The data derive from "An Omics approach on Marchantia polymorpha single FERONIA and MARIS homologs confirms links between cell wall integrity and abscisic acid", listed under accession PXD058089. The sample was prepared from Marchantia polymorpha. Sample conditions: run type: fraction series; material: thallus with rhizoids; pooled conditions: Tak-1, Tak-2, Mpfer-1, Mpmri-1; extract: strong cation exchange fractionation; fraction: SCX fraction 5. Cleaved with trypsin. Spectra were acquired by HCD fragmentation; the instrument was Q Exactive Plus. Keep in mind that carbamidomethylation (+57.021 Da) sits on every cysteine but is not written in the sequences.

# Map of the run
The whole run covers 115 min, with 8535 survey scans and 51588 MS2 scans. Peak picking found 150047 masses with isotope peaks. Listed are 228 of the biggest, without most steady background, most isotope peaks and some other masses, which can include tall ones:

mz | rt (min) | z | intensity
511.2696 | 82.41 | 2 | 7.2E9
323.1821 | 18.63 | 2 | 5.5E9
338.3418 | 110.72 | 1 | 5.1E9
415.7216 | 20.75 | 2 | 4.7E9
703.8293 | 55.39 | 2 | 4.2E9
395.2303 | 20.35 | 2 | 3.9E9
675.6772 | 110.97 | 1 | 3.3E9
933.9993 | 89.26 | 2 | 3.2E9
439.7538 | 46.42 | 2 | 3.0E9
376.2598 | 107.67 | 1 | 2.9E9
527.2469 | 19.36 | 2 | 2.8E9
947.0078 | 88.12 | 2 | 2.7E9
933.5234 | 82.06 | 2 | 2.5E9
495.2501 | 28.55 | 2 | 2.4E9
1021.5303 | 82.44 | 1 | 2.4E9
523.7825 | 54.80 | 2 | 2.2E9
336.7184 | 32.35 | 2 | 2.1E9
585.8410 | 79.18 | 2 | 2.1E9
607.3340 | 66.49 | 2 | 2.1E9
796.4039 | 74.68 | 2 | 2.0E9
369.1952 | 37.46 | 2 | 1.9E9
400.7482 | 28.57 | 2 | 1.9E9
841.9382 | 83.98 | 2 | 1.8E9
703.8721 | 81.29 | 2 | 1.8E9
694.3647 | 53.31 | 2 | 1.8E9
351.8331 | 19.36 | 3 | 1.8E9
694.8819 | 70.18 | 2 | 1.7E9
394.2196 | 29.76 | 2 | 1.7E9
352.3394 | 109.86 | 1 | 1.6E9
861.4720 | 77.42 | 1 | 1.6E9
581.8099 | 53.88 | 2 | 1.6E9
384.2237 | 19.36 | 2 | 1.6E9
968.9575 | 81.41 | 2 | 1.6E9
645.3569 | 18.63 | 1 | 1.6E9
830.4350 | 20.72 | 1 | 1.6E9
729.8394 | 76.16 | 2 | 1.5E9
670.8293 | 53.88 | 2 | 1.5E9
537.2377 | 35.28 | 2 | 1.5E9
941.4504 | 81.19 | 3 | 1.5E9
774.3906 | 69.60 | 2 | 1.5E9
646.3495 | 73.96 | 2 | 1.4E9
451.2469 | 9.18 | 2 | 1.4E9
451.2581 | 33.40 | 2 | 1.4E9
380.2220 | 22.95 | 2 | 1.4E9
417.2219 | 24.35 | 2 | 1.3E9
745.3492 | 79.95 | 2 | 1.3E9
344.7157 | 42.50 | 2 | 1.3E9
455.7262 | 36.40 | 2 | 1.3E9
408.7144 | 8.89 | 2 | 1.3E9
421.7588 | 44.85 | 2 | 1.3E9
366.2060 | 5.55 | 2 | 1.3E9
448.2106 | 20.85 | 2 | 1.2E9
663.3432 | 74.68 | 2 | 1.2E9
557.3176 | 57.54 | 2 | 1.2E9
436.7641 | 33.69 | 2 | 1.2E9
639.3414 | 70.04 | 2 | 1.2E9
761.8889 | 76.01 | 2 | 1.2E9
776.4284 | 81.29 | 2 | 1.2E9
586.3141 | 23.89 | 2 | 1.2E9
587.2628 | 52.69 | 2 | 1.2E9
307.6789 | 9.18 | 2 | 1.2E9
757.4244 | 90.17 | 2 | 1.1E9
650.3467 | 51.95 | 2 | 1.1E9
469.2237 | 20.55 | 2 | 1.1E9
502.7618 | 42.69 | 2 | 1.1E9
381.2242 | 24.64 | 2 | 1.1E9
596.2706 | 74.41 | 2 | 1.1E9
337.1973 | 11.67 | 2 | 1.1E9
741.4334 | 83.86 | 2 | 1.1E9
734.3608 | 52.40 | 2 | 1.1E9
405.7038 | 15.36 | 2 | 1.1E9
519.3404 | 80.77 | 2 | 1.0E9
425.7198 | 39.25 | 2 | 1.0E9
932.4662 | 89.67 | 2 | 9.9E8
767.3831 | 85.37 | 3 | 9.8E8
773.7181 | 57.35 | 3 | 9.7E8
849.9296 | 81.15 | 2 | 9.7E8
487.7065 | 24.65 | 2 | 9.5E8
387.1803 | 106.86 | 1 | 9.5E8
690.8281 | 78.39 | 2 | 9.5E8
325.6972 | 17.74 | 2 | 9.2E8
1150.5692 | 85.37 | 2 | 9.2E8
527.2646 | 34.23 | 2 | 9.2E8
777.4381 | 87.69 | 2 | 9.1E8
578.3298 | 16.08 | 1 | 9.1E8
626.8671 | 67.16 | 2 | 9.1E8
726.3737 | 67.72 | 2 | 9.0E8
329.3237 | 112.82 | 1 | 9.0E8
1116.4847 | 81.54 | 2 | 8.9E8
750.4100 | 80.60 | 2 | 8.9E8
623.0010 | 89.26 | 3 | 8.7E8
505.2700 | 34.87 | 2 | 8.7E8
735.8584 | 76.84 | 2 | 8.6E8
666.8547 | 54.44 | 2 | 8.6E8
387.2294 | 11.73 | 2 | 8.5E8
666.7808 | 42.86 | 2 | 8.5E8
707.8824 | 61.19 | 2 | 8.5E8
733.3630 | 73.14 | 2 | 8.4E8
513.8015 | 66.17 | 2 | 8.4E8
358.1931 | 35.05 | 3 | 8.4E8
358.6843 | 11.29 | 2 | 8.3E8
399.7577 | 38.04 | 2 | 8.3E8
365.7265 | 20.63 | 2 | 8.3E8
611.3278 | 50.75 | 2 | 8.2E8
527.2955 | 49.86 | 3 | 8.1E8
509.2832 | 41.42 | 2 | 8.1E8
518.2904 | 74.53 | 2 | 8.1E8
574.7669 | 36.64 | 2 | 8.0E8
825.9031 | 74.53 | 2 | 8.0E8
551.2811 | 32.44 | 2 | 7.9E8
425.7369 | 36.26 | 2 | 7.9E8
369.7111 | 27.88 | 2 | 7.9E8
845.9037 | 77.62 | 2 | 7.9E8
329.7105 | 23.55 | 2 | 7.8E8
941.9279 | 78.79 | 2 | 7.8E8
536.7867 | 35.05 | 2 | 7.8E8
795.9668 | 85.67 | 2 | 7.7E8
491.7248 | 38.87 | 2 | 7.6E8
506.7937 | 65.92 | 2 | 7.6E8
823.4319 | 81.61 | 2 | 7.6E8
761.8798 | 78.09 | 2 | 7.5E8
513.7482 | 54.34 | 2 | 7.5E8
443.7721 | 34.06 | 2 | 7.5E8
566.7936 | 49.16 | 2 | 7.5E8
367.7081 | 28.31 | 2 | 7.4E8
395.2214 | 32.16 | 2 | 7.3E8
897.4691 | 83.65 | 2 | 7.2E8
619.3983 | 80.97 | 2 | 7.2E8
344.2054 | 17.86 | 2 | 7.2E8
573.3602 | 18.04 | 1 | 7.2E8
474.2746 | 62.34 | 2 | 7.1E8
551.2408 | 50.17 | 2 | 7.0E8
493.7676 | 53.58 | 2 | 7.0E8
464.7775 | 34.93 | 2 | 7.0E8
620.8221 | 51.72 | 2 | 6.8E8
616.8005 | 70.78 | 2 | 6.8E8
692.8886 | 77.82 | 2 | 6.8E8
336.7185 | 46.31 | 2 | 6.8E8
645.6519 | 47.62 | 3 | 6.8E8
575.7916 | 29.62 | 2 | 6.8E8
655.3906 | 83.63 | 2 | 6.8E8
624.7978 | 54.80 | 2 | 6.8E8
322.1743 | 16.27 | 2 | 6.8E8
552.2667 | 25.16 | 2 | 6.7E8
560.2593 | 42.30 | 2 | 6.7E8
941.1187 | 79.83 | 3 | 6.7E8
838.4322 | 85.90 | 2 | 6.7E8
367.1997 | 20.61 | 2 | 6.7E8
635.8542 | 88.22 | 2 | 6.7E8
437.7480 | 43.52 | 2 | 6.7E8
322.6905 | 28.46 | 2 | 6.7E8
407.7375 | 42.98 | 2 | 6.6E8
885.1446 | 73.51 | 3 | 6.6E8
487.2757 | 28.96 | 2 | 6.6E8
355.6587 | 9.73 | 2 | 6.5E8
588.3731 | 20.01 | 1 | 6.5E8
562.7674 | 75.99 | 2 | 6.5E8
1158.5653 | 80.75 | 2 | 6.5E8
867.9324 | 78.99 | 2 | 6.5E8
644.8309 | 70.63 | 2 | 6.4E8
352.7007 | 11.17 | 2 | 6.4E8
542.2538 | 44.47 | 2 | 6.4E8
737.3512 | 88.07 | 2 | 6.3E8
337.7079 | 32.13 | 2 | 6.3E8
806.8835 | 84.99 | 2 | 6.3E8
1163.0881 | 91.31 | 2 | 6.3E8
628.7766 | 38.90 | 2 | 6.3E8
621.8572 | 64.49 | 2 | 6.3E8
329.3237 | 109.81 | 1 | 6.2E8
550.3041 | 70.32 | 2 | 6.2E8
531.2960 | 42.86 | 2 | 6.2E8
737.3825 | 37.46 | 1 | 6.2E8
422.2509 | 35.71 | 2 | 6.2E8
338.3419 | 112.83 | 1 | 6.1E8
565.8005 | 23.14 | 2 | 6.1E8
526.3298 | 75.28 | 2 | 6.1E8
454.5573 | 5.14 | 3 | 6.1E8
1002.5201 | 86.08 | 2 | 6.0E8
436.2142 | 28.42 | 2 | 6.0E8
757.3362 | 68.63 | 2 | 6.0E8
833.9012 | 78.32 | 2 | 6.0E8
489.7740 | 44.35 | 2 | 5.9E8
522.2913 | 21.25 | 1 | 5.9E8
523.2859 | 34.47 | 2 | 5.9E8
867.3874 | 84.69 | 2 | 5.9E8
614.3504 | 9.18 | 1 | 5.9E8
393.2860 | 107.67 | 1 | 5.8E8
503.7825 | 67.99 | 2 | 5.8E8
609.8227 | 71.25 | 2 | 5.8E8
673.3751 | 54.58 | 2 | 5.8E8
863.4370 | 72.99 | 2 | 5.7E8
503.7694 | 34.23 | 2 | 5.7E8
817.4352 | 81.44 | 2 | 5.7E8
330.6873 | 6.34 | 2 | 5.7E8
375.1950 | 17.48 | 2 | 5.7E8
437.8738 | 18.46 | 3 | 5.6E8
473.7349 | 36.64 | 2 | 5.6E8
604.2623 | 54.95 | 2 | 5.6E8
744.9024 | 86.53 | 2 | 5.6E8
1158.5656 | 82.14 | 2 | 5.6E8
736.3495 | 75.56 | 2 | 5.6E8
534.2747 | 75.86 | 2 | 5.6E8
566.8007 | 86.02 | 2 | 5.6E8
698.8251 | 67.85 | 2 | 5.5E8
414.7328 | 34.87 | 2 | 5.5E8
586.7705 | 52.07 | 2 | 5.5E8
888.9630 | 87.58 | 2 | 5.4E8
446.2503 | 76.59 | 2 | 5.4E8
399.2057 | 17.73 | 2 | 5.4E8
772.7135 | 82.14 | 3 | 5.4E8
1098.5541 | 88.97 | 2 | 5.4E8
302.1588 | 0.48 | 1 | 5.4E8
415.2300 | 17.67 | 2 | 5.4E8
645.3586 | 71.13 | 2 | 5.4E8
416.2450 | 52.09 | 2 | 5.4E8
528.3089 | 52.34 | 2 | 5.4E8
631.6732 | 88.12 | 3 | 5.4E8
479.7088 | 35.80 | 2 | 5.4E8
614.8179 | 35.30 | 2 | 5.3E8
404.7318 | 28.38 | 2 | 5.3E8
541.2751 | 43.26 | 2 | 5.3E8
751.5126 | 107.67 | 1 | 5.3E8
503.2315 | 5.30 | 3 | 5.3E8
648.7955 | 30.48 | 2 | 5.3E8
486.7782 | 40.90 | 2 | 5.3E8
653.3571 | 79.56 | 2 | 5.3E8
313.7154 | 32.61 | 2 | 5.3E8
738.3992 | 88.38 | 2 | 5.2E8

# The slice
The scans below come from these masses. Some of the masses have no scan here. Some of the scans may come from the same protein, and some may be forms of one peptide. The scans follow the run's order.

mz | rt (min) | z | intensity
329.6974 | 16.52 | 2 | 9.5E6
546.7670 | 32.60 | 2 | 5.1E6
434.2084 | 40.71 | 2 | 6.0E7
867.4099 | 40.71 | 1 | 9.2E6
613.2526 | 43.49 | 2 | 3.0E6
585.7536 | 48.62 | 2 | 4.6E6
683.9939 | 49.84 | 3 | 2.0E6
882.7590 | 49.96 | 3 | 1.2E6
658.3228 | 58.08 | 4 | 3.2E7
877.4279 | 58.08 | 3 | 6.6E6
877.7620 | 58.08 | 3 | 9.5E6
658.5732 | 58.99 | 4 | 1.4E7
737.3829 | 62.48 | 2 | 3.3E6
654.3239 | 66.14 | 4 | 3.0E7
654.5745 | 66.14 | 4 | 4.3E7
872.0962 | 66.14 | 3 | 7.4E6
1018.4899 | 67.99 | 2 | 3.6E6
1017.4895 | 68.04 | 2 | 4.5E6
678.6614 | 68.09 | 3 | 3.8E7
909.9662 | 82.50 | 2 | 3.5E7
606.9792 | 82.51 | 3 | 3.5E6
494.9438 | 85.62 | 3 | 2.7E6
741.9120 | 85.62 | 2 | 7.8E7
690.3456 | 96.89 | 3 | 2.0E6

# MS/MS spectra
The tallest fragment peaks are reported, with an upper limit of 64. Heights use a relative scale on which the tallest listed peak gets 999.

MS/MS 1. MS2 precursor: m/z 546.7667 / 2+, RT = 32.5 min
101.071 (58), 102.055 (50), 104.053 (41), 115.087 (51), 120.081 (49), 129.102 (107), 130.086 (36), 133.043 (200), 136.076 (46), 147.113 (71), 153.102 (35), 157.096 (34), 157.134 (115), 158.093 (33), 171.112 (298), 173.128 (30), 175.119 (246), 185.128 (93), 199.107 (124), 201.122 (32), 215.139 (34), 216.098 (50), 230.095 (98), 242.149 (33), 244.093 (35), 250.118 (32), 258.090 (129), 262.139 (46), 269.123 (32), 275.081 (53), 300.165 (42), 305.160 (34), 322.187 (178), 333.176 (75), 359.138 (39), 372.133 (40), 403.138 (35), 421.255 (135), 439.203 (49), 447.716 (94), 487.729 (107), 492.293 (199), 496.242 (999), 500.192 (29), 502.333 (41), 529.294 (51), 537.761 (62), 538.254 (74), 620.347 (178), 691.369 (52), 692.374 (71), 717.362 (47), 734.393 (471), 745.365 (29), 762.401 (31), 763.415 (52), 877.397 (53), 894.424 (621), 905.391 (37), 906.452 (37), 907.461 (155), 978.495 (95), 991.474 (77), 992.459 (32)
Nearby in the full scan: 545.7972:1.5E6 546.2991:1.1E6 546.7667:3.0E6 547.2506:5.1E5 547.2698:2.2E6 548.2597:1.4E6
Potential peptides:
- TPCNQAVFR, confident
Peak annotations:
| m/z | ion |
|---|---|
| 101.071 | Q immonium |
| 120.081 | F immonium |
| 133.043 | C(cam) immonium |
| 158.093 | y1-NH3 |
| 171.112 | a2 |
| 175.119 | y1 |
| 199.107 | b2 |
| 230.095 | int PC-CO |
| 258.090 | int PC |
| 275.081 | int CN |
| 305.160 | y2-NH3 |
| 322.187 | y2 |
| 359.138 | b3 |
| 372.133 | int PCN |
| 403.138 | int CNQ |
| 421.255 | y3 |
| 439.203 | y7-NH3^2 |
| 447.716 | y7^2 |
| 487.729 | y8-NH3^2 |
| 492.293 | y4 |
| 496.242 | y8^2 |
| 500.192 | int PCNQ |
| 537.761 | precursor-H2O^2 |
| 538.254 | precursor-NH3^2 |
| 620.347 | y5 |
| 717.362 | y6-NH3 |
| 734.393 | y6 |
| 877.397 | y7-NH3 |
| 894.424 | y7 |
| 991.474 | y8 |

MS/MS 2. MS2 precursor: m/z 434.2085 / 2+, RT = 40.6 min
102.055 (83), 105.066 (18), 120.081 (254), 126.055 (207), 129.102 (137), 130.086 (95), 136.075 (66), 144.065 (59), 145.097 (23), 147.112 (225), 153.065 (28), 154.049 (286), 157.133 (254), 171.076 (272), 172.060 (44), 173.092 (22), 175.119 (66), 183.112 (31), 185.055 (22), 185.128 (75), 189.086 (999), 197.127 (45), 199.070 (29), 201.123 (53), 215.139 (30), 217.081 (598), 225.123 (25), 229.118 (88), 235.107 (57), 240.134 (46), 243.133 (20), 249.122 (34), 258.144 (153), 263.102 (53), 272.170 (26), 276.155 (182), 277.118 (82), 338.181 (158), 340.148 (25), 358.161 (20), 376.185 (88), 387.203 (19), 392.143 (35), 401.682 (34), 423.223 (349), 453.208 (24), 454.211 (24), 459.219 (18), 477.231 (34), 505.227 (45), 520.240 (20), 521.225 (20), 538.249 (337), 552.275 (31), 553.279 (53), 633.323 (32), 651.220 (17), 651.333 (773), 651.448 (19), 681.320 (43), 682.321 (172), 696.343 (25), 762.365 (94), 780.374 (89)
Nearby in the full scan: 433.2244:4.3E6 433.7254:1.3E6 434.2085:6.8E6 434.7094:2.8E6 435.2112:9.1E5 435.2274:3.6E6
Potential peptides:
- SELDFEK, confident
Peak annotations:
| m/z | ion |
|---|---|
| 102.055 | E immonium |
| 120.081 | F immonium |
| 129.102 | y1-H2O |
| 130.086 | y1-NH3 |
| 147.112 | y1 |
| 189.086 | a2 |
| 199.070 | b2-H2O |
| 201.123 | int LD-CO |
| 215.139 | int EL-CO |
| 217.081 | b2 |
| 225.123 | int EL-H2O |
| 229.118 | int LD |
| 235.107 | int DF-CO |
| 243.133 | int EL |
| 249.122 | int FE-CO |
| 258.144 | y2-H2O |
| 263.102 | int DF |
| 276.155 | y2 |
| 277.118 | int FE |
| 340.148 | int ELD-H2O |
| 358.161 | int ELD |
| 376.185 | int LDF |
| 392.143 | int DFE |
| 423.223 | y3 |
| 505.227 | int ELDF |
| 520.240 | y4-H2O |
| 521.225 | y4-NH3 |
| 538.249 | y4 |
| 633.323 | y5-H2O |
| 651.333 | y5 |
| 762.365 | y6-H2O |
| 780.374 | y6 |

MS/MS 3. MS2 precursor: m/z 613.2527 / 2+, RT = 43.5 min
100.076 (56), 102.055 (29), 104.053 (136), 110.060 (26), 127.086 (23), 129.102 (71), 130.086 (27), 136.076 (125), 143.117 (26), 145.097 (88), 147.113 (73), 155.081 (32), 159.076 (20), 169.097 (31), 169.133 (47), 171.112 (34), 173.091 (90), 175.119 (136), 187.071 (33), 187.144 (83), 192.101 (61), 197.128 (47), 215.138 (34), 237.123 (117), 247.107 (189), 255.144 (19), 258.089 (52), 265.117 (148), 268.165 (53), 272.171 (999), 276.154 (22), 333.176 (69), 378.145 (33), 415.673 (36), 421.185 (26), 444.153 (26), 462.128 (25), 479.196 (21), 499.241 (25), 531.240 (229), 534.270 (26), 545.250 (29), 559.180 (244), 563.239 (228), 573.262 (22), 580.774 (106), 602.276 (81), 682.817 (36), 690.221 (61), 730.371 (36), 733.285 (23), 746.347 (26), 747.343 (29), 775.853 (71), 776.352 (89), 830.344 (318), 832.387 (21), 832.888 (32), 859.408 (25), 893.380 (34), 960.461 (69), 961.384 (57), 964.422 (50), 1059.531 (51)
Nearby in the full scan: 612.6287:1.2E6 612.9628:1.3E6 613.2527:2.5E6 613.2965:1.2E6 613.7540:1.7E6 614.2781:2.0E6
Potential peptides:
- YTMPCADDPR, confident
Peak annotations:
| m/z | ion |
|---|---|
| 104.053 | M immonium |
| 136.076 | Y immonium |
| 159.076 | int AD-CO |
| 175.119 | y1 |
| 187.071 | int AD |
| 237.123 | a2 |
| 247.107 | b2-H2O |
| 255.144 | y2-NH3 |
| 258.089 | int PC |
| 265.117 | b2 |
| 272.171 | y2 |
| 378.145 | b3-H2O |
| 415.673 | y7^2 |
| 444.153 | int PCAD |
| 462.128 | int CADD |
| 559.180 | int PCADD |
| 573.262 | y5 |
| 733.285 | y6 |
| 830.344 | y7 |
| 961.384 | y8 |

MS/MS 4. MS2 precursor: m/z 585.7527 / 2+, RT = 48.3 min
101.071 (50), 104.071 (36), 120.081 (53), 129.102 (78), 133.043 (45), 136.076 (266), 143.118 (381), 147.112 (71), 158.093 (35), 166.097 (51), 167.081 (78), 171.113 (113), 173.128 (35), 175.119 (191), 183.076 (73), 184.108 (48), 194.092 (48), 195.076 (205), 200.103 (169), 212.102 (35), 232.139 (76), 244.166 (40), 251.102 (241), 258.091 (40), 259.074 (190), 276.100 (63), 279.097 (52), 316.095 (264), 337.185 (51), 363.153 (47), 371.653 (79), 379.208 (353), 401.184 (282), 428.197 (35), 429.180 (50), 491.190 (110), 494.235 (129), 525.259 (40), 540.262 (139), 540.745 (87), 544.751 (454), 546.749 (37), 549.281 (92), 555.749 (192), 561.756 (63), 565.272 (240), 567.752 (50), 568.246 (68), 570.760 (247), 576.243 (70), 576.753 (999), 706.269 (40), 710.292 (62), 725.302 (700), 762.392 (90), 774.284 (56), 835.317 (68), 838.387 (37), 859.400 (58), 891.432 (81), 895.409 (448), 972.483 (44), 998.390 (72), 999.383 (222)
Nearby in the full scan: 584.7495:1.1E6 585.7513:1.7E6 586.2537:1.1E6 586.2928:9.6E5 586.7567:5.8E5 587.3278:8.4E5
Potential peptides:
- QM[+15.9949]GICADFGR, confident
Peak annotations:
| m/z | ion |
|---|---|
| 101.071 | a1 |
| 120.081 | F immonium |
| 133.043 | C(cam) immonium |
| 143.118 | int GI-CO |
| 158.093 | y1-NH3 |
| 171.113 | int GI |
| 175.119 | y1 |
| 212.102 | b2-CH4SO |
| 232.139 | y2 |
| 258.091 | b2-H2O |
| 259.074 | b2-NH3 |
| 276.100 | b2 |
| 316.095 | b3-NH3 |
| 363.153 | y6^2 |
| 379.208 | y3 |
| 428.197 | b4-H2O |
| 429.180 | b4-NH3 |
| 494.235 | y4 |
| 565.272 | y5 |
| 576.753 | precursor-H2O^2 |
| 725.302 | y6 |
| 774.284 | b7-H2O |
| 838.387 | y7 |
| 895.409 | y8 |

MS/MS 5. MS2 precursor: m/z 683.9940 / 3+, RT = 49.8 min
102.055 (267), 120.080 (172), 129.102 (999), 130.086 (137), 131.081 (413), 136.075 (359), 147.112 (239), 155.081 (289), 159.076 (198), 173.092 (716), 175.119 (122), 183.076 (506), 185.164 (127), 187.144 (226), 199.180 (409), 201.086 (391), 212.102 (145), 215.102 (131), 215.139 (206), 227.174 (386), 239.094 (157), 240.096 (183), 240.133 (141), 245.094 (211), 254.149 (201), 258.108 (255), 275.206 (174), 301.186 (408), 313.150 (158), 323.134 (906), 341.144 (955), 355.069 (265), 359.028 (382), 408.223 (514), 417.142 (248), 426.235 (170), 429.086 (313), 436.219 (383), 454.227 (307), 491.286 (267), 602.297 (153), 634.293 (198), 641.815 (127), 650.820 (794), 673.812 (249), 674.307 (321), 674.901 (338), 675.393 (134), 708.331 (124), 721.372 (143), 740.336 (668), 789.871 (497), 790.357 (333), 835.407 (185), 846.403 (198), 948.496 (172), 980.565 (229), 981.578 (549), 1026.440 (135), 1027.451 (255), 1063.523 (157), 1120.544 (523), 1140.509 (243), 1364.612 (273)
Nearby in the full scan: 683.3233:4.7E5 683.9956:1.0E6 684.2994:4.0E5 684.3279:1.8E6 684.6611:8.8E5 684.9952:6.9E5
Potential peptides:
- EAGTIVDPM[+15.9949]GDLNTESEKK, confident
Peak annotations:
| m/z | ion |
|---|---|
| 102.055 | a1 |
| 129.102 | y1-H2O |
| 130.086 | y1-NH3 |
| 147.112 | y1 |
| 173.092 | a2 |
| 183.076 | b2-H2O |
| 201.086 | b2 |
| 240.096 | b3-H2O |
| 258.108 | b3 |
| 275.206 | y2 |
| 341.144 | b4-H2O |
| 417.142 | int DPM[+15.9949]G |
| 454.227 | b5-H2O |
| 491.286 | y4 |
| 602.297 | y11-CH4SO^2 |
| 634.293 | y11^2 |
| 673.812 | y12-H2O^2 |
| 674.307 | y12-NH3^2 |
| 708.331 | y13-CH4SO^2 |
| 721.372 | y6 |
| 740.336 | y13^2 |
| 789.871 | y14^2 |
| 835.407 | y7 |
| 846.403 | y15^2 |
| 948.496 | y8 |
| 1063.523 | y9 |
| 1120.544 | y10 |
| 1364.612 | y12 |

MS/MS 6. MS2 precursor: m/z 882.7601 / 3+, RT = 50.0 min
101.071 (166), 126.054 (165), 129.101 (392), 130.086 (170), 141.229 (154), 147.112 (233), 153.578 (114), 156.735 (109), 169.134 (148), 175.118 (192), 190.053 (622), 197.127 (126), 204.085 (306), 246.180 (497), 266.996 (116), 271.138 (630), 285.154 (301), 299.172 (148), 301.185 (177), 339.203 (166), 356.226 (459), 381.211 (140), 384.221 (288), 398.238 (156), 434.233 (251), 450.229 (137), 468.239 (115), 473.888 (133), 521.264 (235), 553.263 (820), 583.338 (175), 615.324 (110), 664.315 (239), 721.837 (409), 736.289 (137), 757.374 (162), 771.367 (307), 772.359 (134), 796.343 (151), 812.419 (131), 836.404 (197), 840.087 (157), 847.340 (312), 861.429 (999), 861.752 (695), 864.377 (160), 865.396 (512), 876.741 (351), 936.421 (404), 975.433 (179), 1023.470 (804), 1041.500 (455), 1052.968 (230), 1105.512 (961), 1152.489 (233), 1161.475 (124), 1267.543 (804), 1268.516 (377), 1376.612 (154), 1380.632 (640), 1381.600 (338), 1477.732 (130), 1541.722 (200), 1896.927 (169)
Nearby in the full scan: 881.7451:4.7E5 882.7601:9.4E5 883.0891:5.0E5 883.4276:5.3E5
Potential peptides:
- [+42.0106]-M[+15.9949]EDDKVAKPVVGDVPM[+15.9949]EEGGKDVK, fairly confident
Peak annotations:
| m/z | ion |
|---|---|
| 129.101 | y1-H2O |
| 130.086 | y1-NH3 |
| 147.112 | y1 |
| 190.053 | b1 |
| 246.180 | y2 |
| 468.239 | int PVVGD |
| 553.263 | y10^2 |
| 664.315 | b12^2 |
| 721.837 | b13^2 |
| 771.367 | b14^2 |
| 836.404 | y16^2 |
| 847.340 | b7 |
| 861.429 | y8 |
| 876.741 | precursor-H2O^3 |
| 975.433 | b8 |
| 1105.512 | y10 |
| 1376.612 | y13 |
| 1477.732 | b14-CH4SO |
| 1541.722 | b14 |
Another precursor seems to contribute: VNGLLDESASNTEGTTR (2+), giving y1 175.118, b3 271.138, b4 384.221, y4 434.233, y8 865.396, y9 936.421

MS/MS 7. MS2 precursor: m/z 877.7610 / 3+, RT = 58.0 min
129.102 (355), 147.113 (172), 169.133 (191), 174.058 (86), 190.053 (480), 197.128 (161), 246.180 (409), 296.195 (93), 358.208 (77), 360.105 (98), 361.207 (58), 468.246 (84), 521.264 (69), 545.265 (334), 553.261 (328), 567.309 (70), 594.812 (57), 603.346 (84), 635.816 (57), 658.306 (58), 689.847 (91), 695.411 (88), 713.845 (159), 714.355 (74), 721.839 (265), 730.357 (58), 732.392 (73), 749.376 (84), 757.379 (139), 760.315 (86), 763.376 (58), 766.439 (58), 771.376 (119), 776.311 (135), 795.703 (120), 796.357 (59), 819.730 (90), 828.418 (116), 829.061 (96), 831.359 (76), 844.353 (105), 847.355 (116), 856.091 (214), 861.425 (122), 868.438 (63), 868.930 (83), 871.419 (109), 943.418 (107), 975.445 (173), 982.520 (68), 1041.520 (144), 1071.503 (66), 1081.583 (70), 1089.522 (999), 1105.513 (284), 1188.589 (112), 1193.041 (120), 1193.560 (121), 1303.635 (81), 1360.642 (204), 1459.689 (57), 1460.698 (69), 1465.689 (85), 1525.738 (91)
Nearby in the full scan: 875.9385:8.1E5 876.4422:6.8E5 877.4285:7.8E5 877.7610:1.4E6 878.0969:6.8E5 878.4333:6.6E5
Relative to scan 6, this peptide measures about 15.00 Da lighter. The peaks in common include that scan's y1, y2 and y8.
Potential peptides:
- [+43.0058]-M[+15.9949]EDDKVAKPVVGDVPMEEGGKDVK, leaning
Peak annotations:
| m/z | ion |
|---|---|
| 129.102 | y1-H2O |
| 147.113 | y1 |
| 169.133 | int PV-CO |
| 197.128 | int PV |
| 246.180 | y2 |
| 296.195 | int PVV |
| 360.105 | int EDD |
| 361.207 | y3 |
| 468.246 | int PVVGD |
| 545.265 | y10^2 |
| 567.309 | int PVVGDV |
| 603.346 | y6 |
| 721.839 | y14-NH3^2 |
| 730.357 | y14^2 |
| 732.392 | y7 |
| 771.376 | y15-NH3^2 |
| 828.418 | y16^2 |
| 861.425 | y8 |
| 975.445 | y9-NH3 |
| 1071.503 | y10-H2O |
| 1089.522 | y10 |
| 1188.589 | y11 |
| 1193.560 | b22^2 |
| 1360.642 | y13 |

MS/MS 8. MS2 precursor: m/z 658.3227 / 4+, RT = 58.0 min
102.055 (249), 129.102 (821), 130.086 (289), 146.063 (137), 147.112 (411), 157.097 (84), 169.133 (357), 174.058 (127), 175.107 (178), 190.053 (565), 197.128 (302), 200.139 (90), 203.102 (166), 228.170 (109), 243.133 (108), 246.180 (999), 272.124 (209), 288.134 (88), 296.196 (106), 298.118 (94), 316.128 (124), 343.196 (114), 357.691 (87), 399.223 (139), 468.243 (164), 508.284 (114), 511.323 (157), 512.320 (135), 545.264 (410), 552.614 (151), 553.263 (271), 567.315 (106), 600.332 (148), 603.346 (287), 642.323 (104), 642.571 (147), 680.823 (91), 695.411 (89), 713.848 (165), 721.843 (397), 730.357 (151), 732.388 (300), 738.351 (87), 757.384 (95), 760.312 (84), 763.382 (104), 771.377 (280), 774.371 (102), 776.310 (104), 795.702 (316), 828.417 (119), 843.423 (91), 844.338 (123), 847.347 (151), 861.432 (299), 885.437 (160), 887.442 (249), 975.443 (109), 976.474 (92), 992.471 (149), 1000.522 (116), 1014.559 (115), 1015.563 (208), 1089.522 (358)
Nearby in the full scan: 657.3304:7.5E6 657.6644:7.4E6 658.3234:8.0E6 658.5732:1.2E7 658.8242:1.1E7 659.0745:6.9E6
Compared with scan 6, the neutral mass is about 16.00 Da lighter. Recurring here: scan 6's b1, b7, b8, b13^2, b14^2, y1, y2 and y8. Shifted by that mass, divided by the ion's charge: scan 6's y10 to 1089.522, y10^2 to 545.264, y16^2 to 828.417.
Potential peptides:
- [+42.0106]-M[+15.9949]EDDKVAKPVVGDVPMEEGGKDVK, confident
Peak annotations:
| m/z | ion |
|---|---|
| 102.055 | E immonium |
| 129.102 | y1-H2O |
| 130.086 | y1-NH3 |
| 147.112 | y1 |
| 157.097 | int VG |
| 169.133 | int PV-CO |
| 190.053 | b1 |
| 197.128 | int PV |
| 200.139 | int AK |
| 228.170 | y2-H2O |
| 246.180 | y2 |
| 272.124 | int VGD |
| 296.196 | int PVV |
| 343.196 | y3-H2O |
| 357.691 | y7-H2O^2 |
| 468.243 | int PVVGD |
| 545.264 | y10^2 |
| 552.614 | y16^3 |
| 567.315 | int PVVGDV |
| 603.346 | y6 |
| 642.323 | precursor-CH4SO^4 |
| 642.571 | precursor-CH4SO^4 iso1 |
| 680.823 | y13^2 |
| 721.843 | b13^2 |
| 730.357 | y14^2 |
| 732.388 | y7 |
| 771.377 | b14^2 |
| 776.310 | b6 |
| 795.702 | b22^3 |
| 828.417 | y16^2 |
| 843.423 | y8-H2O |
| 847.347 | b7 |
| 861.432 | y8 |
| 975.443 | b8 |
| 992.471 | y9 |
| 1089.522 | y10 |

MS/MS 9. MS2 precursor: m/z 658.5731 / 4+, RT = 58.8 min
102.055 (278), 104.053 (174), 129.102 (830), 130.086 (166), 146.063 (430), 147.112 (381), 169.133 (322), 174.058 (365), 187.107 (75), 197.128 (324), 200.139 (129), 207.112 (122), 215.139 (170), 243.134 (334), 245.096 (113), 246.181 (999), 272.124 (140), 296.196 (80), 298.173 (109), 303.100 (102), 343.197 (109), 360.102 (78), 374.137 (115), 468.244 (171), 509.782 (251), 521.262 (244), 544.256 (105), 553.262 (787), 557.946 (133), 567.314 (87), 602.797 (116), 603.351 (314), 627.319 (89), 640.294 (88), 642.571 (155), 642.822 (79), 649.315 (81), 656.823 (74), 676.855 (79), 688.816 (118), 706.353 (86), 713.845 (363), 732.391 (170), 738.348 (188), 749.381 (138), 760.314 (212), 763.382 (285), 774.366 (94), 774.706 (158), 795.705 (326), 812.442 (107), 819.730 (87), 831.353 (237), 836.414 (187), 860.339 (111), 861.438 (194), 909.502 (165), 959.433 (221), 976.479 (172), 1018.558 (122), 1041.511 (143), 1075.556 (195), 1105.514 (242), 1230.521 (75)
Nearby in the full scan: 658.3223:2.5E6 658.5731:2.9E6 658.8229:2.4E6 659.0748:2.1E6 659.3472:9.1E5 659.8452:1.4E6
Relative to scan 8, the neutral mass is about 1.00 Da heavier. Shared peaks include that scan's y1, y2, y6, y7 and y8.
Potential peptides:
- [+43.0058]-MEDDKVAKPVVGDVPM[+15.9949]EEGGKDVK, leaning
Peak annotations:
| m/z | ion |
|---|---|
| 102.055 | E immonium |
| 104.053 | M immonium |
| 129.102 | y1-H2O |
| 130.086 | y1-NH3 |
| 147.112 | y1 |
| 246.181 | y2 |
| 272.124 | int VGD |
| 296.196 | int PVV |
| 343.197 | y3-H2O |
| 360.102 | int EDD |
| 374.137 | int PM[+15.9949]E |
| 468.244 | int PVVGD |
| 521.262 | y10-CH4SO^2 |
| 544.256 | y10-H2O^2 |
| 553.262 | y10^2 |
| 557.946 | y16^3 |
| 567.314 | int PVVGDV |
| 602.797 | y11^2 |
| 603.351 | y6 |
| 642.571 | precursor-CH4SO^4 |
| 642.822 | precursor-CH4SO^4 iso1 |
| 656.823 | b12^2 |
| 688.816 | y13^2 |
| 706.353 | y14-CH4SO^2 |
| 732.391 | y7 |
| 738.348 | y14^2 |
| 819.730 | y23^3 |
| 836.414 | y16^2 |
| 861.438 | y8 |
| 1105.514 | y10 |

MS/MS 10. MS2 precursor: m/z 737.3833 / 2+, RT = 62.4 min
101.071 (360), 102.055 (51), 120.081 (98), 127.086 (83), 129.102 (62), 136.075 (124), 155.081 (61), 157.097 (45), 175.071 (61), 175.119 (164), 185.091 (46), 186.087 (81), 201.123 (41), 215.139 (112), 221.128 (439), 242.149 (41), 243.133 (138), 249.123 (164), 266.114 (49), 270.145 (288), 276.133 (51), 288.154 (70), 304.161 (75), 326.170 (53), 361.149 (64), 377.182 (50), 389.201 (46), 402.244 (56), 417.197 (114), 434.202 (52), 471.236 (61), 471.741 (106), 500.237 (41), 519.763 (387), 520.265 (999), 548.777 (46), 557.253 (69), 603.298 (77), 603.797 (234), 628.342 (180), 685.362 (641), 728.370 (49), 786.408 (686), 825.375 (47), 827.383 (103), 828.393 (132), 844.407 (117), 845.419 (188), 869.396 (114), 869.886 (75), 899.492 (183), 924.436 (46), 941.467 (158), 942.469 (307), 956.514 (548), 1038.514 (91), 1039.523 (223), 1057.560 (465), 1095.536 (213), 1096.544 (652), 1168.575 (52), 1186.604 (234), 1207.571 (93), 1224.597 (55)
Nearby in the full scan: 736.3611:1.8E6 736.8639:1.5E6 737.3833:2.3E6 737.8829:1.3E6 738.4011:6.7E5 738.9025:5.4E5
Potential peptides:
- SSIETGLTGPENIR, confident
Peak annotations:
| m/z | ion |
|---|---|
| 102.055 | E immonium |
| 175.071 | b2 |
| 175.119 | y1 |
| 270.145 | b3-H2O |
| 288.154 | b3 |
| 389.201 | a4 |
| 402.244 | y3 |
| 417.197 | b4 |
| 500.237 | b5-H2O |
| 557.253 | b6-H2O |
| 628.342 | y5 |
| 685.362 | y6 |
| 728.370 | precursor-H2O^2 |
| 786.408 | y7 |
| 899.492 | y8 |
| 956.514 | y9 |
| 1057.560 | y10 |
| 1186.604 | y11 |

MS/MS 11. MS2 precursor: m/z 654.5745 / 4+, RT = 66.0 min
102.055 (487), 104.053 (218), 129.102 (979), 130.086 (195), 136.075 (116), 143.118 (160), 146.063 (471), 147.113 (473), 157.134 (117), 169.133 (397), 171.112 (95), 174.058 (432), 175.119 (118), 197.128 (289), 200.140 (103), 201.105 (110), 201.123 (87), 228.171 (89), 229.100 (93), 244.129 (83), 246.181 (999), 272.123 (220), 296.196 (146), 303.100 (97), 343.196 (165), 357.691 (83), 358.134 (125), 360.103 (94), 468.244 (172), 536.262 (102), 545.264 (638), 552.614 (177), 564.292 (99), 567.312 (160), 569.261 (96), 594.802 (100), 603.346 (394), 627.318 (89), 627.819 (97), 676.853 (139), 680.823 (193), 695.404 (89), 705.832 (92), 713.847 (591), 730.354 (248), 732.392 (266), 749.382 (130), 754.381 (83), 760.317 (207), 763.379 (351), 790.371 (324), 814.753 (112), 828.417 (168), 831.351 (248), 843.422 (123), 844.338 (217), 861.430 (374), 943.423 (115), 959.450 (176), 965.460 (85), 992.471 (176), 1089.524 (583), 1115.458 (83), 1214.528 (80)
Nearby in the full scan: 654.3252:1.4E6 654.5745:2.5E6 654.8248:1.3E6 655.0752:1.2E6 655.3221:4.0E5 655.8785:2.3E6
Potential peptides:
- [+43.0058]-MEDDKVAKPVVGDVPMEEGGKDVK, doubtful
Peak annotations:
| m/z | ion |
|---|---|
| 102.055 | E immonium |
| 104.053 | M immonium |
| 129.102 | y1-H2O |
| 130.086 | y1-NH3 |
| 143.118 | int VA-CO |
| 147.113 | y1 |
| 169.133 | int PV-CO |
| 171.112 | int VA |
| 197.128 | int PV |
| 200.140 | int AK |
| 201.105 | int PM-CO |
| 228.171 | y2-H2O |
| 229.100 | int PM |
| 244.129 | int DK |
| 246.181 | y2 |
| 272.123 | int VGD |
| 296.196 | int PVV |
| 343.196 | y3-H2O |
| 357.691 | y7-H2O^2 |
| 360.103 | int EDD |
| 468.244 | int PVVGD |
| 536.262 | y10-H2O^2 |
| 545.264 | y10^2 |
| 552.614 | y16^3 |
| 567.312 | int PVVGDV |
| 594.802 | y11^2 |
| 603.346 | y6 |
| 680.823 | y13^2 |
| 705.832 | b13-NH3^2 |
| 730.354 | y14^2 |
| 732.392 | y7 |
| 828.417 | y16^2 |
| 843.422 | y8-H2O |
| 861.430 | y8 |
| 943.423 | b8-NH3 |
| 992.471 | y9 |
| 1089.524 | y10 |

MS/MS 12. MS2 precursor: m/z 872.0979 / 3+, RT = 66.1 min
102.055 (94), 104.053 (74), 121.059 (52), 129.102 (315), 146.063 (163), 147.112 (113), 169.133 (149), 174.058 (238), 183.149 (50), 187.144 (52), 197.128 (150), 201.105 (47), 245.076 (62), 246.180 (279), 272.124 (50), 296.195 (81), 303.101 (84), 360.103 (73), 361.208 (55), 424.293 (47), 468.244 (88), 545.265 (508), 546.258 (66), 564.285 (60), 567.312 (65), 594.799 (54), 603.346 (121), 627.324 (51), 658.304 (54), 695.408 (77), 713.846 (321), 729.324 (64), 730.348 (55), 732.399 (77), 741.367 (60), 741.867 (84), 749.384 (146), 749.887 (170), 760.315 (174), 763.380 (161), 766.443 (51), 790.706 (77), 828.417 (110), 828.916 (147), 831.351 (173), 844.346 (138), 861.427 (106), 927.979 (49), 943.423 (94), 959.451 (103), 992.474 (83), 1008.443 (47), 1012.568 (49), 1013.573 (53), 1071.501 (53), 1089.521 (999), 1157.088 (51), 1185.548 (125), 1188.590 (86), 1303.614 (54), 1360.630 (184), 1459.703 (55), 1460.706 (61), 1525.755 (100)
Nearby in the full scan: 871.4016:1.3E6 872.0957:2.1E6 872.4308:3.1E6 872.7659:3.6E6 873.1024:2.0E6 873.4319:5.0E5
Compared with scan 8, this peptide measures about 15.99 Da lighter. Recurring here: scan 8's y2, y6, y8, y9, y10, y10^2, y14^2 and y16^2. Moved by the same mass, divided by the ion's charge: that scan's b1 to 174.058, b6 to 760.315, b7 to 831.351, b8 to 959.451, b13^2 to 713.846.
Potential peptides:
- [+42.0106]-MEDDKVAKPVVGDVPMEEGGKDVK, confident
Peak annotations:
| m/z | ion |
|---|---|
| 102.055 | E immonium |
| 104.053 | M immonium |
| 129.102 | y1-H2O |
| 146.063 | a1 |
| 147.112 | y1 |
| 169.133 | int PV-CO |
| 174.058 | b1 |
| 197.128 | int PV |
| 245.076 | int ED |
| 246.180 | y2 |
| 272.124 | int VGD |
| 296.195 | int PVV |
| 303.101 | b2 |
| 360.103 | int EDD |
| 361.208 | y3 |
| 424.293 | int KPVV |
| 468.244 | int PVVGD |
| 545.265 | y10^2 |
| 567.312 | int PVVGDV |
| 594.799 | y11^2 |
| 603.346 | y6 |
| 713.846 | b13^2 |
| 730.348 | y14^2 |
| 760.315 | b6 |
| 763.380 | b14^2 |
| 828.417 | y16^2 |
| 828.916 | y16^2 iso1 |
| 831.351 | b7 |
| 861.427 | y8 |
| 927.979 | y18^2 |
| 959.451 | b8 |
| 992.474 | y9 |
| 1071.501 | y10-H2O |
| 1089.521 | y10 |
| 1188.590 | y11 |
| 1303.614 | y12 |
| 1360.630 | y13 |
| 1459.703 | y14 |
| 1460.706 | y14 iso1 |
| 1525.755 | b14 |

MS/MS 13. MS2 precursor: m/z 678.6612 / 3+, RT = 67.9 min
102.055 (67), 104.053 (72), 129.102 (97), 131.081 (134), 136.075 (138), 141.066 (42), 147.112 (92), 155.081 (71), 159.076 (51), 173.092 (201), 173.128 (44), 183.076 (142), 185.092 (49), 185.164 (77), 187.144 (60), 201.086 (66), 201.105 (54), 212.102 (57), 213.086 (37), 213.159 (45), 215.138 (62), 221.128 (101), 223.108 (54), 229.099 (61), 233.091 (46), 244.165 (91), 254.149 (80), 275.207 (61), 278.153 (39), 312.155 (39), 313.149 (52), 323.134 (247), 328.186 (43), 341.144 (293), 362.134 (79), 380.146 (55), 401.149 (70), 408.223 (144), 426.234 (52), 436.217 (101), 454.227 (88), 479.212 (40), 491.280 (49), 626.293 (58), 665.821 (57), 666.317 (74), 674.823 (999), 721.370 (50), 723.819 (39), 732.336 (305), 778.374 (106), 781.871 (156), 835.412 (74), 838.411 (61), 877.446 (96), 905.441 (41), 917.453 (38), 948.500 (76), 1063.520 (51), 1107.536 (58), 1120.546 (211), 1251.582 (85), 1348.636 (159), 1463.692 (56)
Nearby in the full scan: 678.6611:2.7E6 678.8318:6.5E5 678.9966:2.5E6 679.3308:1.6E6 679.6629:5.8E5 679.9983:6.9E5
Compared with scan 5, this peptide measures about 16.00 Da lighter. Recurring here: scan 5's y1, y2, y4, y6, y7, y8, y9 and y10. Moved by the same mass, divided by the ion's charge: that scan's y11^2 to 626.293, y12 to 1348.636, y13^2 to 732.336, y14^2 to 781.871, y15^2 to 838.411.
Potential peptides:
- EAGTIVDPMGDLNTESEKK, confident
Peak annotations:
| m/z | ion |
|---|---|
| 102.055 | a1 |
| 104.053 | M immonium |
| 129.102 | y1-H2O |
| 131.081 | int GT-CO |
| 141.066 | int GT-H2O |
| 147.112 | y1 |
| 159.076 | int GT |
| 173.092 | a2 |
| 183.076 | b2-H2O |
| 185.092 | int DP-CO |
| 185.164 | int IV-CO |
| 187.144 | int TI-CO |
| 201.086 | b2 |
| 201.105 | int PM-CO |
| 213.086 | int DP |
| 213.159 | int IV |
| 215.138 | int TI |
| 229.099 | int PM |
| 275.207 | y2 |
| 312.155 | int VDP |
| 328.186 | int IVD |
| 341.144 | b4-H2O |
| 401.149 | int DPMG |
| 454.227 | b5-H2O |
| 491.280 | y4 |
| 626.293 | y11^2 |
| 665.821 | y12-H2O^2 |
| 666.317 | y12-H2O^2 iso1 |
| 674.823 | y12^2 |
| 721.370 | y6 |
| 723.819 | y13-NH3^2 |
| 732.336 | y13^2 |
| 781.871 | y14^2 |
| 835.412 | y7 |
| 838.411 | y15^2 |
| 917.453 | y17^2 |
| 948.500 | y8 |
| 1063.520 | y9 |
| 1120.546 | y10 |
| 1251.582 | y11 |
| 1348.636 | y12 |

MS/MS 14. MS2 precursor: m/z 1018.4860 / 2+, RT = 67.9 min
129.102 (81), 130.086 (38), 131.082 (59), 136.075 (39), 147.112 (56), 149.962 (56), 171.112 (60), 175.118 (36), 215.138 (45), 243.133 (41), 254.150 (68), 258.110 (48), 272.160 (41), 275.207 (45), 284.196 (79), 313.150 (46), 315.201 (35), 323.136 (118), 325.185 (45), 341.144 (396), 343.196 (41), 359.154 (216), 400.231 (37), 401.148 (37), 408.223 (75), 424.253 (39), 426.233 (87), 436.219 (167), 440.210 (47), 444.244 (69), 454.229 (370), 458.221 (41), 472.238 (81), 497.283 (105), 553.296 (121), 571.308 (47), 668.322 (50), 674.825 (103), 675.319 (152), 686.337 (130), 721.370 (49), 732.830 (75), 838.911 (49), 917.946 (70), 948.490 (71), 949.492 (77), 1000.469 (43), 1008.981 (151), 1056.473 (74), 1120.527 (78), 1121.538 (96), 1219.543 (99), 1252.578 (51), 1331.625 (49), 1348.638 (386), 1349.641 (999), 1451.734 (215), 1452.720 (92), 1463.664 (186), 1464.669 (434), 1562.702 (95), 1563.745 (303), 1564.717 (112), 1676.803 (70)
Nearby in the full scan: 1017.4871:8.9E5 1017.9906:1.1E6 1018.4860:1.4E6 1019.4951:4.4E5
Potential peptides:
- EAGTIVDPMGDLN[+0.9840]TESEKK with an M+1 precursor, fairly confident
Peak annotations:
| m/z | ion |
|---|---|
| 129.102 | y1-H2O |
| 130.086 | y1-NH3 |
| 147.112 | y1 |
| 215.138 | int TI |
| 254.150 | int GTI-H2O |
| 258.110 | b3 |
| 272.160 | int GTI |
| 275.207 | y2 |
| 341.144 | b4-H2O |
| 359.154 | b4 |
| 401.148 | int DPMG |
| 444.244 | a5 |
| 454.229 | b5-H2O |
| 472.238 | b5 |
| 553.296 | b6-H2O |
| 571.308 | b6 |
| 668.322 | b7-H2O |
| 675.319 | y12^2 |
| 686.337 | b7 |
| 721.370 | y6 |
| 732.830 | y13^2 |
| 838.911 | y15^2 |
| 917.946 | y17^2 |
| 949.492 | y8 |
| 1008.981 | precursor-H2O^2 |
| 1121.538 | y10 |
| 1252.578 | y11 |
| 1331.625 | y12-H2O |
| 1349.641 | y12 |
| 1464.669 | y13 |
| 1563.745 | y14 |
| 1676.803 | y15 |

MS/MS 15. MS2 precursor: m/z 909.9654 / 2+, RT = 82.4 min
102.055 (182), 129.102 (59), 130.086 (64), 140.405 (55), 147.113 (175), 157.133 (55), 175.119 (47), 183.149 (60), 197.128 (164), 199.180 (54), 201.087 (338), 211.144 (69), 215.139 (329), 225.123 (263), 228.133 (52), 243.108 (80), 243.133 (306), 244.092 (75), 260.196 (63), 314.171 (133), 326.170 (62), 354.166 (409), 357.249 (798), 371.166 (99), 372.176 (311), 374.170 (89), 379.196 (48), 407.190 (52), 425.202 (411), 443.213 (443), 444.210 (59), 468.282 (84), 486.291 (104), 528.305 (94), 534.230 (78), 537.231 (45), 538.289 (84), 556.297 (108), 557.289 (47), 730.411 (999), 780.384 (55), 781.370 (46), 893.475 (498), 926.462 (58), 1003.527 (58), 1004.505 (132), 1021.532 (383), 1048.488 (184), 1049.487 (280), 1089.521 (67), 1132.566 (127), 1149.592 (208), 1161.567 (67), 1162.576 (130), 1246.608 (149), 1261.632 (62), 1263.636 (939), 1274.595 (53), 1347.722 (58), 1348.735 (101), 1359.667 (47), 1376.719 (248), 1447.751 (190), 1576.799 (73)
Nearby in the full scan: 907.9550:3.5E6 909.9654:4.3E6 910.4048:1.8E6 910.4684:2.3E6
Potential peptides:
- ELEAINQQYPFEPLK, confident
Peak annotations:
| m/z | ion |
|---|---|
| 102.055 | a1 |
| 129.102 | y1-H2O |
| 130.086 | y1-NH3 |
| 147.113 | y1 |
| 183.149 | int PL-CO |
| 201.087 | int EA |
| 211.144 | int PL |
| 215.139 | a2 |
| 225.123 | b2-H2O |
| 228.133 | int IN |
| 243.108 | int NQ |
| 243.133 | b2 |
| 260.196 | y2 |
| 314.171 | int LEA |
| 354.166 | b3-H2O |
| 357.249 | y3 |
| 371.166 | int NQQ |
| 372.176 | b3 |
| 374.170 | int PFE |
| 425.202 | b4-H2O |
| 443.213 | b4 |
| 468.282 | y4-H2O |
| 486.291 | y4 |
| 528.305 | a5 |
| 534.230 | int NQQY |
| 537.231 | int YPFE |
| 538.289 | b5-H2O |
| 556.297 | b5 |
| 730.411 | y6 |
| 780.384 | b7-H2O |
| 781.370 | b7-NH3 |
| 893.475 | y7 |
| 926.462 | b8 |
| 1003.527 | y8-H2O |
| 1004.505 | y8-NH3 |
| 1021.532 | y8 |
| 1089.521 | b9 |
| 1132.566 | y9-NH3 |
| 1149.592 | y9 |
| 1246.608 | y10-NH3 |
| 1263.636 | y10 |
| 1376.719 | y11 |
| 1447.751 | y12 |
| 1576.799 | y13 |

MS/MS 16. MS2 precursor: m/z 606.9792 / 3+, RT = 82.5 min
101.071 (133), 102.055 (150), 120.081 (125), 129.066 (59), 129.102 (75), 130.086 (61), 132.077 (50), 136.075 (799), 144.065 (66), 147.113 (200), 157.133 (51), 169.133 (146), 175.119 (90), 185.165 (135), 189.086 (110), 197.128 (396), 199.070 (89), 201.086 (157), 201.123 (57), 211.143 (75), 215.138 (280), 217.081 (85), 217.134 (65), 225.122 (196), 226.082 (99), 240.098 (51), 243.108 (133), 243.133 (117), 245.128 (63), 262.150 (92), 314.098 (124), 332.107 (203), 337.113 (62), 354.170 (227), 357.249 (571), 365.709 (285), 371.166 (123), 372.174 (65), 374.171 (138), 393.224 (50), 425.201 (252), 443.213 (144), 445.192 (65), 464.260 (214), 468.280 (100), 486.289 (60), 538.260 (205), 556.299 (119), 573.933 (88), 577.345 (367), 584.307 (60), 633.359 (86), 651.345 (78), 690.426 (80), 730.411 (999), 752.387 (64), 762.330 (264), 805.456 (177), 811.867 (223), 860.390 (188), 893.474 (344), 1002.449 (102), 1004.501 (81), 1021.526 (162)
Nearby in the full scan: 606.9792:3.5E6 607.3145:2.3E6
The same neutral mass as scan 15, in a different charge state and at about the same time. The peaks in common include that scan's b4, b5, y1, y3, y4, y6, y7 and y8.
Potential peptides:
- ELEAINQQYPFEPLK, confident
Peak annotations:
| m/z | ion |
|---|---|
| 101.071 | Q immonium |
| 102.055 | a1 |
| 120.081 | F immonium |
| 129.102 | y1-H2O |
| 130.086 | y1-NH3 |
| 136.075 | Y immonium |
| 147.113 | y1 |
| 201.086 | int EA |
| 211.143 | int PL |
| 215.138 | a2 |
| 217.134 | int PF-CO |
| 225.122 | b2-H2O |
| 243.108 | int NQ |
| 243.133 | b2 |
| 245.128 | int PF |
| 357.249 | y3 |
| 365.709 | y6^2 |
| 371.166 | int NQQ |
| 372.174 | b3 |
| 374.171 | int PFE |
| 425.201 | b4-H2O |
| 443.213 | b4 |
| 468.280 | y4-H2O |
| 486.289 | y4 |
| 556.299 | b5 |
| 584.307 | int PFEPL |
| 633.359 | y5 |
| 730.411 | y6 |
| 893.474 | y7 |
| 1004.501 | y8-NH3 |
| 1021.526 | y8 |

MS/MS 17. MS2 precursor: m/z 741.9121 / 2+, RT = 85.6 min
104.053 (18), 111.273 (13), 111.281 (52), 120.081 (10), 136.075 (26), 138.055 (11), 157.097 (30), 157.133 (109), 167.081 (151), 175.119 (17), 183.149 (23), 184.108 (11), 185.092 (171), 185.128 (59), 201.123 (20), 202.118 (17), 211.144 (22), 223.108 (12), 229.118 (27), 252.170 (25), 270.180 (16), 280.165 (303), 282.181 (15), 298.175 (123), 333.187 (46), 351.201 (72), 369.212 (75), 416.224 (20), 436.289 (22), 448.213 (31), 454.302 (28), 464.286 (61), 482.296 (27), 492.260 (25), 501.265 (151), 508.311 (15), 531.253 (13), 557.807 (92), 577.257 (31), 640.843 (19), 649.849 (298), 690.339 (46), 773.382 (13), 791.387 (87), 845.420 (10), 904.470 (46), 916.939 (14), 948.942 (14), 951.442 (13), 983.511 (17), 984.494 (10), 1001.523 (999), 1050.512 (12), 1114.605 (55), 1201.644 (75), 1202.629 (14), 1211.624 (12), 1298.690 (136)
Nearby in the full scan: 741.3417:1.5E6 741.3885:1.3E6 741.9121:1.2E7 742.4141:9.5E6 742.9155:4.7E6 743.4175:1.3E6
Potential peptides:
- ALPSLPLTLEDASR, confident
Peak annotations:
| m/z | ion |
|---|---|
| 157.097 | int PS-CO |
| 157.133 | a2 |
| 167.081 | int PS-H2O |
| 175.119 | y1 |
| 183.149 | int LP-CO |
| 185.092 | int PS |
| 185.128 | b2 |
| 201.123 | int SL |
| 211.144 | int LP |
| 280.165 | int LPS-H2O |
| 282.181 | b3 |
| 298.175 | int LPS |
| 333.187 | y3 |
| 351.201 | b4-H2O |
| 369.212 | b4 |
| 448.213 | y4 |
| 454.302 | a5 |
| 464.286 | b5-H2O |
| 482.296 | b5 |
| 492.260 | y9-H2O^2 |
| 501.265 | y9^2 |
| 508.311 | int PSLPL |
| 557.807 | y10^2 |
| 577.257 | y5 |
| 640.843 | y12-H2O^2 |
| 649.849 | y12^2 |
| 690.339 | y6 |
| 773.382 | y7-H2O |
| 791.387 | y7 |
| 904.470 | y8 |
| 983.511 | y9-H2O |
| 984.494 | y9-NH3 |
| 1001.523 | y9 |
| 1114.605 | y10 |
| 1201.644 | y11 |
| 1298.690 | y12 |

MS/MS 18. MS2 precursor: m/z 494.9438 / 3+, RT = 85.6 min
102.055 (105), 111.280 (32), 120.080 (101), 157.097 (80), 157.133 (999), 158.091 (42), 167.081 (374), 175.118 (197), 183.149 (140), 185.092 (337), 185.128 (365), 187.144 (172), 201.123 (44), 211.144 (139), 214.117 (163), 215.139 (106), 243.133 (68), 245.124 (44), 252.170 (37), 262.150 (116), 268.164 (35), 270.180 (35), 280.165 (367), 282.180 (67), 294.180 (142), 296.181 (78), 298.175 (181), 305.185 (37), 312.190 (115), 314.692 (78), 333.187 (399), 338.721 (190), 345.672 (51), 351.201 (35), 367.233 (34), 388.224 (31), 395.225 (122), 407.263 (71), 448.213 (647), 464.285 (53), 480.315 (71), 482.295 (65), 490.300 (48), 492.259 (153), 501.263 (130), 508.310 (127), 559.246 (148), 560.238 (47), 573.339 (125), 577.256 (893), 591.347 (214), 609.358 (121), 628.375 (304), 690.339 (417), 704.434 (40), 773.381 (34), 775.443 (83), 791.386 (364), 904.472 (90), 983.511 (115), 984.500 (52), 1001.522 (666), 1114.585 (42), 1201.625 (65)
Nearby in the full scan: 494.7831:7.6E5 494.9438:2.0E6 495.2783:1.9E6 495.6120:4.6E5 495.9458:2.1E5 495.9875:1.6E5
The same neutral mass as scan 17, in a different charge state and at about the same time. The peaks in common include that scan's y3, y4, y5, y6, y7, y8, y9 and y9^2.
Potential peptides:
- ALPSLPLTLEDASR, confident
Peak annotations:
| m/z | ion |
|---|---|
| 102.055 | E immonium |
| 157.097 | int PS-CO |
| 157.133 | a2 |
| 158.091 | y1-NH3 |
| 167.081 | int PS-H2O |
| 175.118 | y1 |
| 183.149 | int LP-CO |
| 185.092 | int PS |
| 185.128 | b2 |
| 187.144 | int LT-CO |
| 201.123 | int SL |
| 211.144 | int LP |
| 215.139 | int LT |
| 243.133 | int LE |
| 245.124 | y2-NH3 |
| 262.150 | y2 |
| 280.165 | int LPS-H2O |
| 282.180 | b3 |
| 294.180 | int PLT-H2O |
| 298.175 | int LPS |
| 312.190 | int PLT |
| 333.187 | y3 |
| 345.672 | y6^2 |
| 351.201 | b4-H2O |
| 395.225 | int PSLP |
| 448.213 | y4 |
| 464.285 | b5-H2O |
| 482.295 | b5 |
| 492.259 | y9-H2O^2 |
| 501.263 | y9^2 |
| 508.310 | int PSLPL |
| 559.246 | y5-H2O |
| 577.256 | y5 |
| 609.358 | int PSLPLT |
| 690.339 | y6 |
| 773.381 | y7-H2O |
| 791.386 | y7 |
| 904.472 | y8 |
| 983.511 | y9-H2O |
| 984.500 | y9-NH3 |
| 1001.522 | y9 |

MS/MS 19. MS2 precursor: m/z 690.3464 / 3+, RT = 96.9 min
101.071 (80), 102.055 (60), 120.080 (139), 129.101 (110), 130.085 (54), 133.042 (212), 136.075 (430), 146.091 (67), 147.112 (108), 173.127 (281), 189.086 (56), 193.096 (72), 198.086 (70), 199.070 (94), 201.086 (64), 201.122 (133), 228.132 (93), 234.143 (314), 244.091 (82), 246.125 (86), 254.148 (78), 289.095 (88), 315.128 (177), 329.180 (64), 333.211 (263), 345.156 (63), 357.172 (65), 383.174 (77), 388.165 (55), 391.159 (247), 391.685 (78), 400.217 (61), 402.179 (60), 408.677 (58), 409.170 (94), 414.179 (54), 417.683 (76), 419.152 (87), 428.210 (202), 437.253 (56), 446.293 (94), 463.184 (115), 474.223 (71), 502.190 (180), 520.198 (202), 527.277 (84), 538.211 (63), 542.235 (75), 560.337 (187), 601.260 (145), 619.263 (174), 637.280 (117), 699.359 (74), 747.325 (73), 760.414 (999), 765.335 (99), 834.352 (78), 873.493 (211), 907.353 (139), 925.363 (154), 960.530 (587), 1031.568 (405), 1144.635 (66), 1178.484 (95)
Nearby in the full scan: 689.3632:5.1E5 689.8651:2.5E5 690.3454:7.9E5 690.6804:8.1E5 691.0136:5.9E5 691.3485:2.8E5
Potential peptides:
- ESGYTVQCLASIAENIVSK, confident
Peak annotations:
| m/z | ion |
|---|---|
| 101.071 | Q immonium |
| 102.055 | a1 |
| 129.101 | y1-H2O |
| 130.085 | y1-NH3 |
| 133.042 | C(cam) immonium |
| 136.075 | Y immonium |
| 147.112 | y1 |
| 173.127 | int TV-CO |
| 189.086 | a2 |
| 199.070 | b2-H2O |
| 201.086 | int AE |
| 201.122 | int TV |
| 228.132 | int VQ |
| 234.143 | y2 |
| 244.091 | int EN |
| 289.095 | int QC |
| 315.128 | int AEN |
| 329.180 | int TVQ |
| 333.211 | y3 |
| 345.156 | int CLA |
| 357.172 | int ENI |
| 388.165 | int VQC |
| 402.179 | int QCL |
| 409.170 | int SGYT |
| 419.152 | b4-H2O |
| 428.210 | int IAEN |
| 437.253 | y8^2 |
| 446.293 | y4 |
| 520.198 | b5-H2O |
| 538.211 | b5 |
| 560.337 | y5 |
| 619.263 | b6-H2O |
| 637.280 | b6 |
| 747.325 | b7-H2O |
| 760.414 | y7 |
| 765.335 | b7 |
| 873.493 | y8 |
| 907.353 | b8-H2O |
| 925.363 | b8 |
| 960.530 | y9 |
| 1031.568 | y10 |

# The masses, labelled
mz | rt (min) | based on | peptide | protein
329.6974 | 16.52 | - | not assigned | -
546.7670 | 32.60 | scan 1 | TPCNQAVFR | aspartate--tRNA ligase (A0AAF6B867)
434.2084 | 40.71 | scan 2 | SELDFEK | aspartate--tRNA ligase (A0AAF6B867)
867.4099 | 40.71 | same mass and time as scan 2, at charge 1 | SELDFEK | aspartate--tRNA ligase (A0AAF6B867)
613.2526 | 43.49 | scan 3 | YTMPCADDPR | aspartate--tRNA ligase (A0AAF6B867)
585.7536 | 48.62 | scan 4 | QM[+15.9949]GICADFGR | aspartate--tRNA ligase (A0AAF6B867)
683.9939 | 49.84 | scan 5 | EAGTIVDPM[+15.9949]GDLNTESEKK | aspartate--tRNA ligase (A0AAF6B867)
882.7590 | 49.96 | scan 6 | [+42.0106]-M[+15.9949]EDDKVAKPVVGDVPM[+15.9949]EEGGKDVK | aspartate--tRNA ligase (A0AAF6B867)
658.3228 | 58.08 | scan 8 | [+42.0106]-M[+15.9949]EDDKVAKPVVGDVPMEEGGKDVK | aspartate--tRNA ligase (A0AAF6B867)
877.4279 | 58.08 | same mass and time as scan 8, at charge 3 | [+42.0106]-M[+15.9949]EDDKVAKPVVGDVPMEEGGKDVK | aspartate--tRNA ligase (A0AAF6B867)
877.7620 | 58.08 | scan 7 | [+43.0058]-M[+15.9949]EDDKVAKPVVGDVPMEEGGKDVK (uncertain) | aspartate--tRNA ligase (A0AAF6B867), if the peptide is right
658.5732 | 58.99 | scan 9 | [+43.0058]-MEDDKVAKPVVGDVPM[+15.9949]EEGGKDVK (uncertain) | aspartate--tRNA ligase (A0AAF6B867), if the peptide is right
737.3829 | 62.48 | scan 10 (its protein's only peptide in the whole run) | SSIETGLTGPENIR | DUF676 domain-containing protein (A0AAF6BBZ5) (rests on one peptide)
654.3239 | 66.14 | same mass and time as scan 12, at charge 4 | [+42.0106]-MEDDKVAKPVVGDVPMEEGGKDVK | aspartate--tRNA ligase (A0AAF6B867)
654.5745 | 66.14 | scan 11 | [+43.0058]-MEDDKVAKPVVGDVPMEEGGKDVK (only a guess) | aspartate--tRNA ligase (A0AAF6B867), if the peptide is right
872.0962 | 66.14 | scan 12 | [+42.0106]-MEDDKVAKPVVGDVPMEEGGKDVK | aspartate--tRNA ligase (A0AAF6B867)
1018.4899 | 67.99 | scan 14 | EAGTIVDPMGDLN[+0.9840]TESEKK with an M+1 precursor | aspartate--tRNA ligase (A0AAF6B867)
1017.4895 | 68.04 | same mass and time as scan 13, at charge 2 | EAGTIVDPMGDLNTESEKK | aspartate--tRNA ligase (A0AAF6B867)
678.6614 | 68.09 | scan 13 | EAGTIVDPMGDLNTESEKK | aspartate--tRNA ligase (A0AAF6B867)
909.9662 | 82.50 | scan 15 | ELEAINQQYPFEPLK | aspartate--tRNA ligase (A0AAF6B867)
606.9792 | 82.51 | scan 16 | ELEAINQQYPFEPLK | aspartate--tRNA ligase (A0AAF6B867)
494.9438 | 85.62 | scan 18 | ALPSLPLTLEDASR | aspartate--tRNA ligase (A0AAF6B867)
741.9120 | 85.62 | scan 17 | ALPSLPLTLEDASR | aspartate--tRNA ligase (A0AAF6B867)
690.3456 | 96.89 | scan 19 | ESGYTVQCLASIAENIVSK | aspartate--tRNA ligase (A0AAF6B867)

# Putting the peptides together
- Scans 1, 2, 3, 4, 5, 6, 8, 12, 13, 14, 15, 16, 17, 18 and 19: 9 peptides of aspartate--tRNA ligase (Mp_4g09670, A0AAF6B867). These scans cover residues 1-24, 120-138, 186-206, 232-240, 298-307, 367-381, 400-418 and 445-454 of its 544 residues. Scans 7, 9 and 11 may belong here too.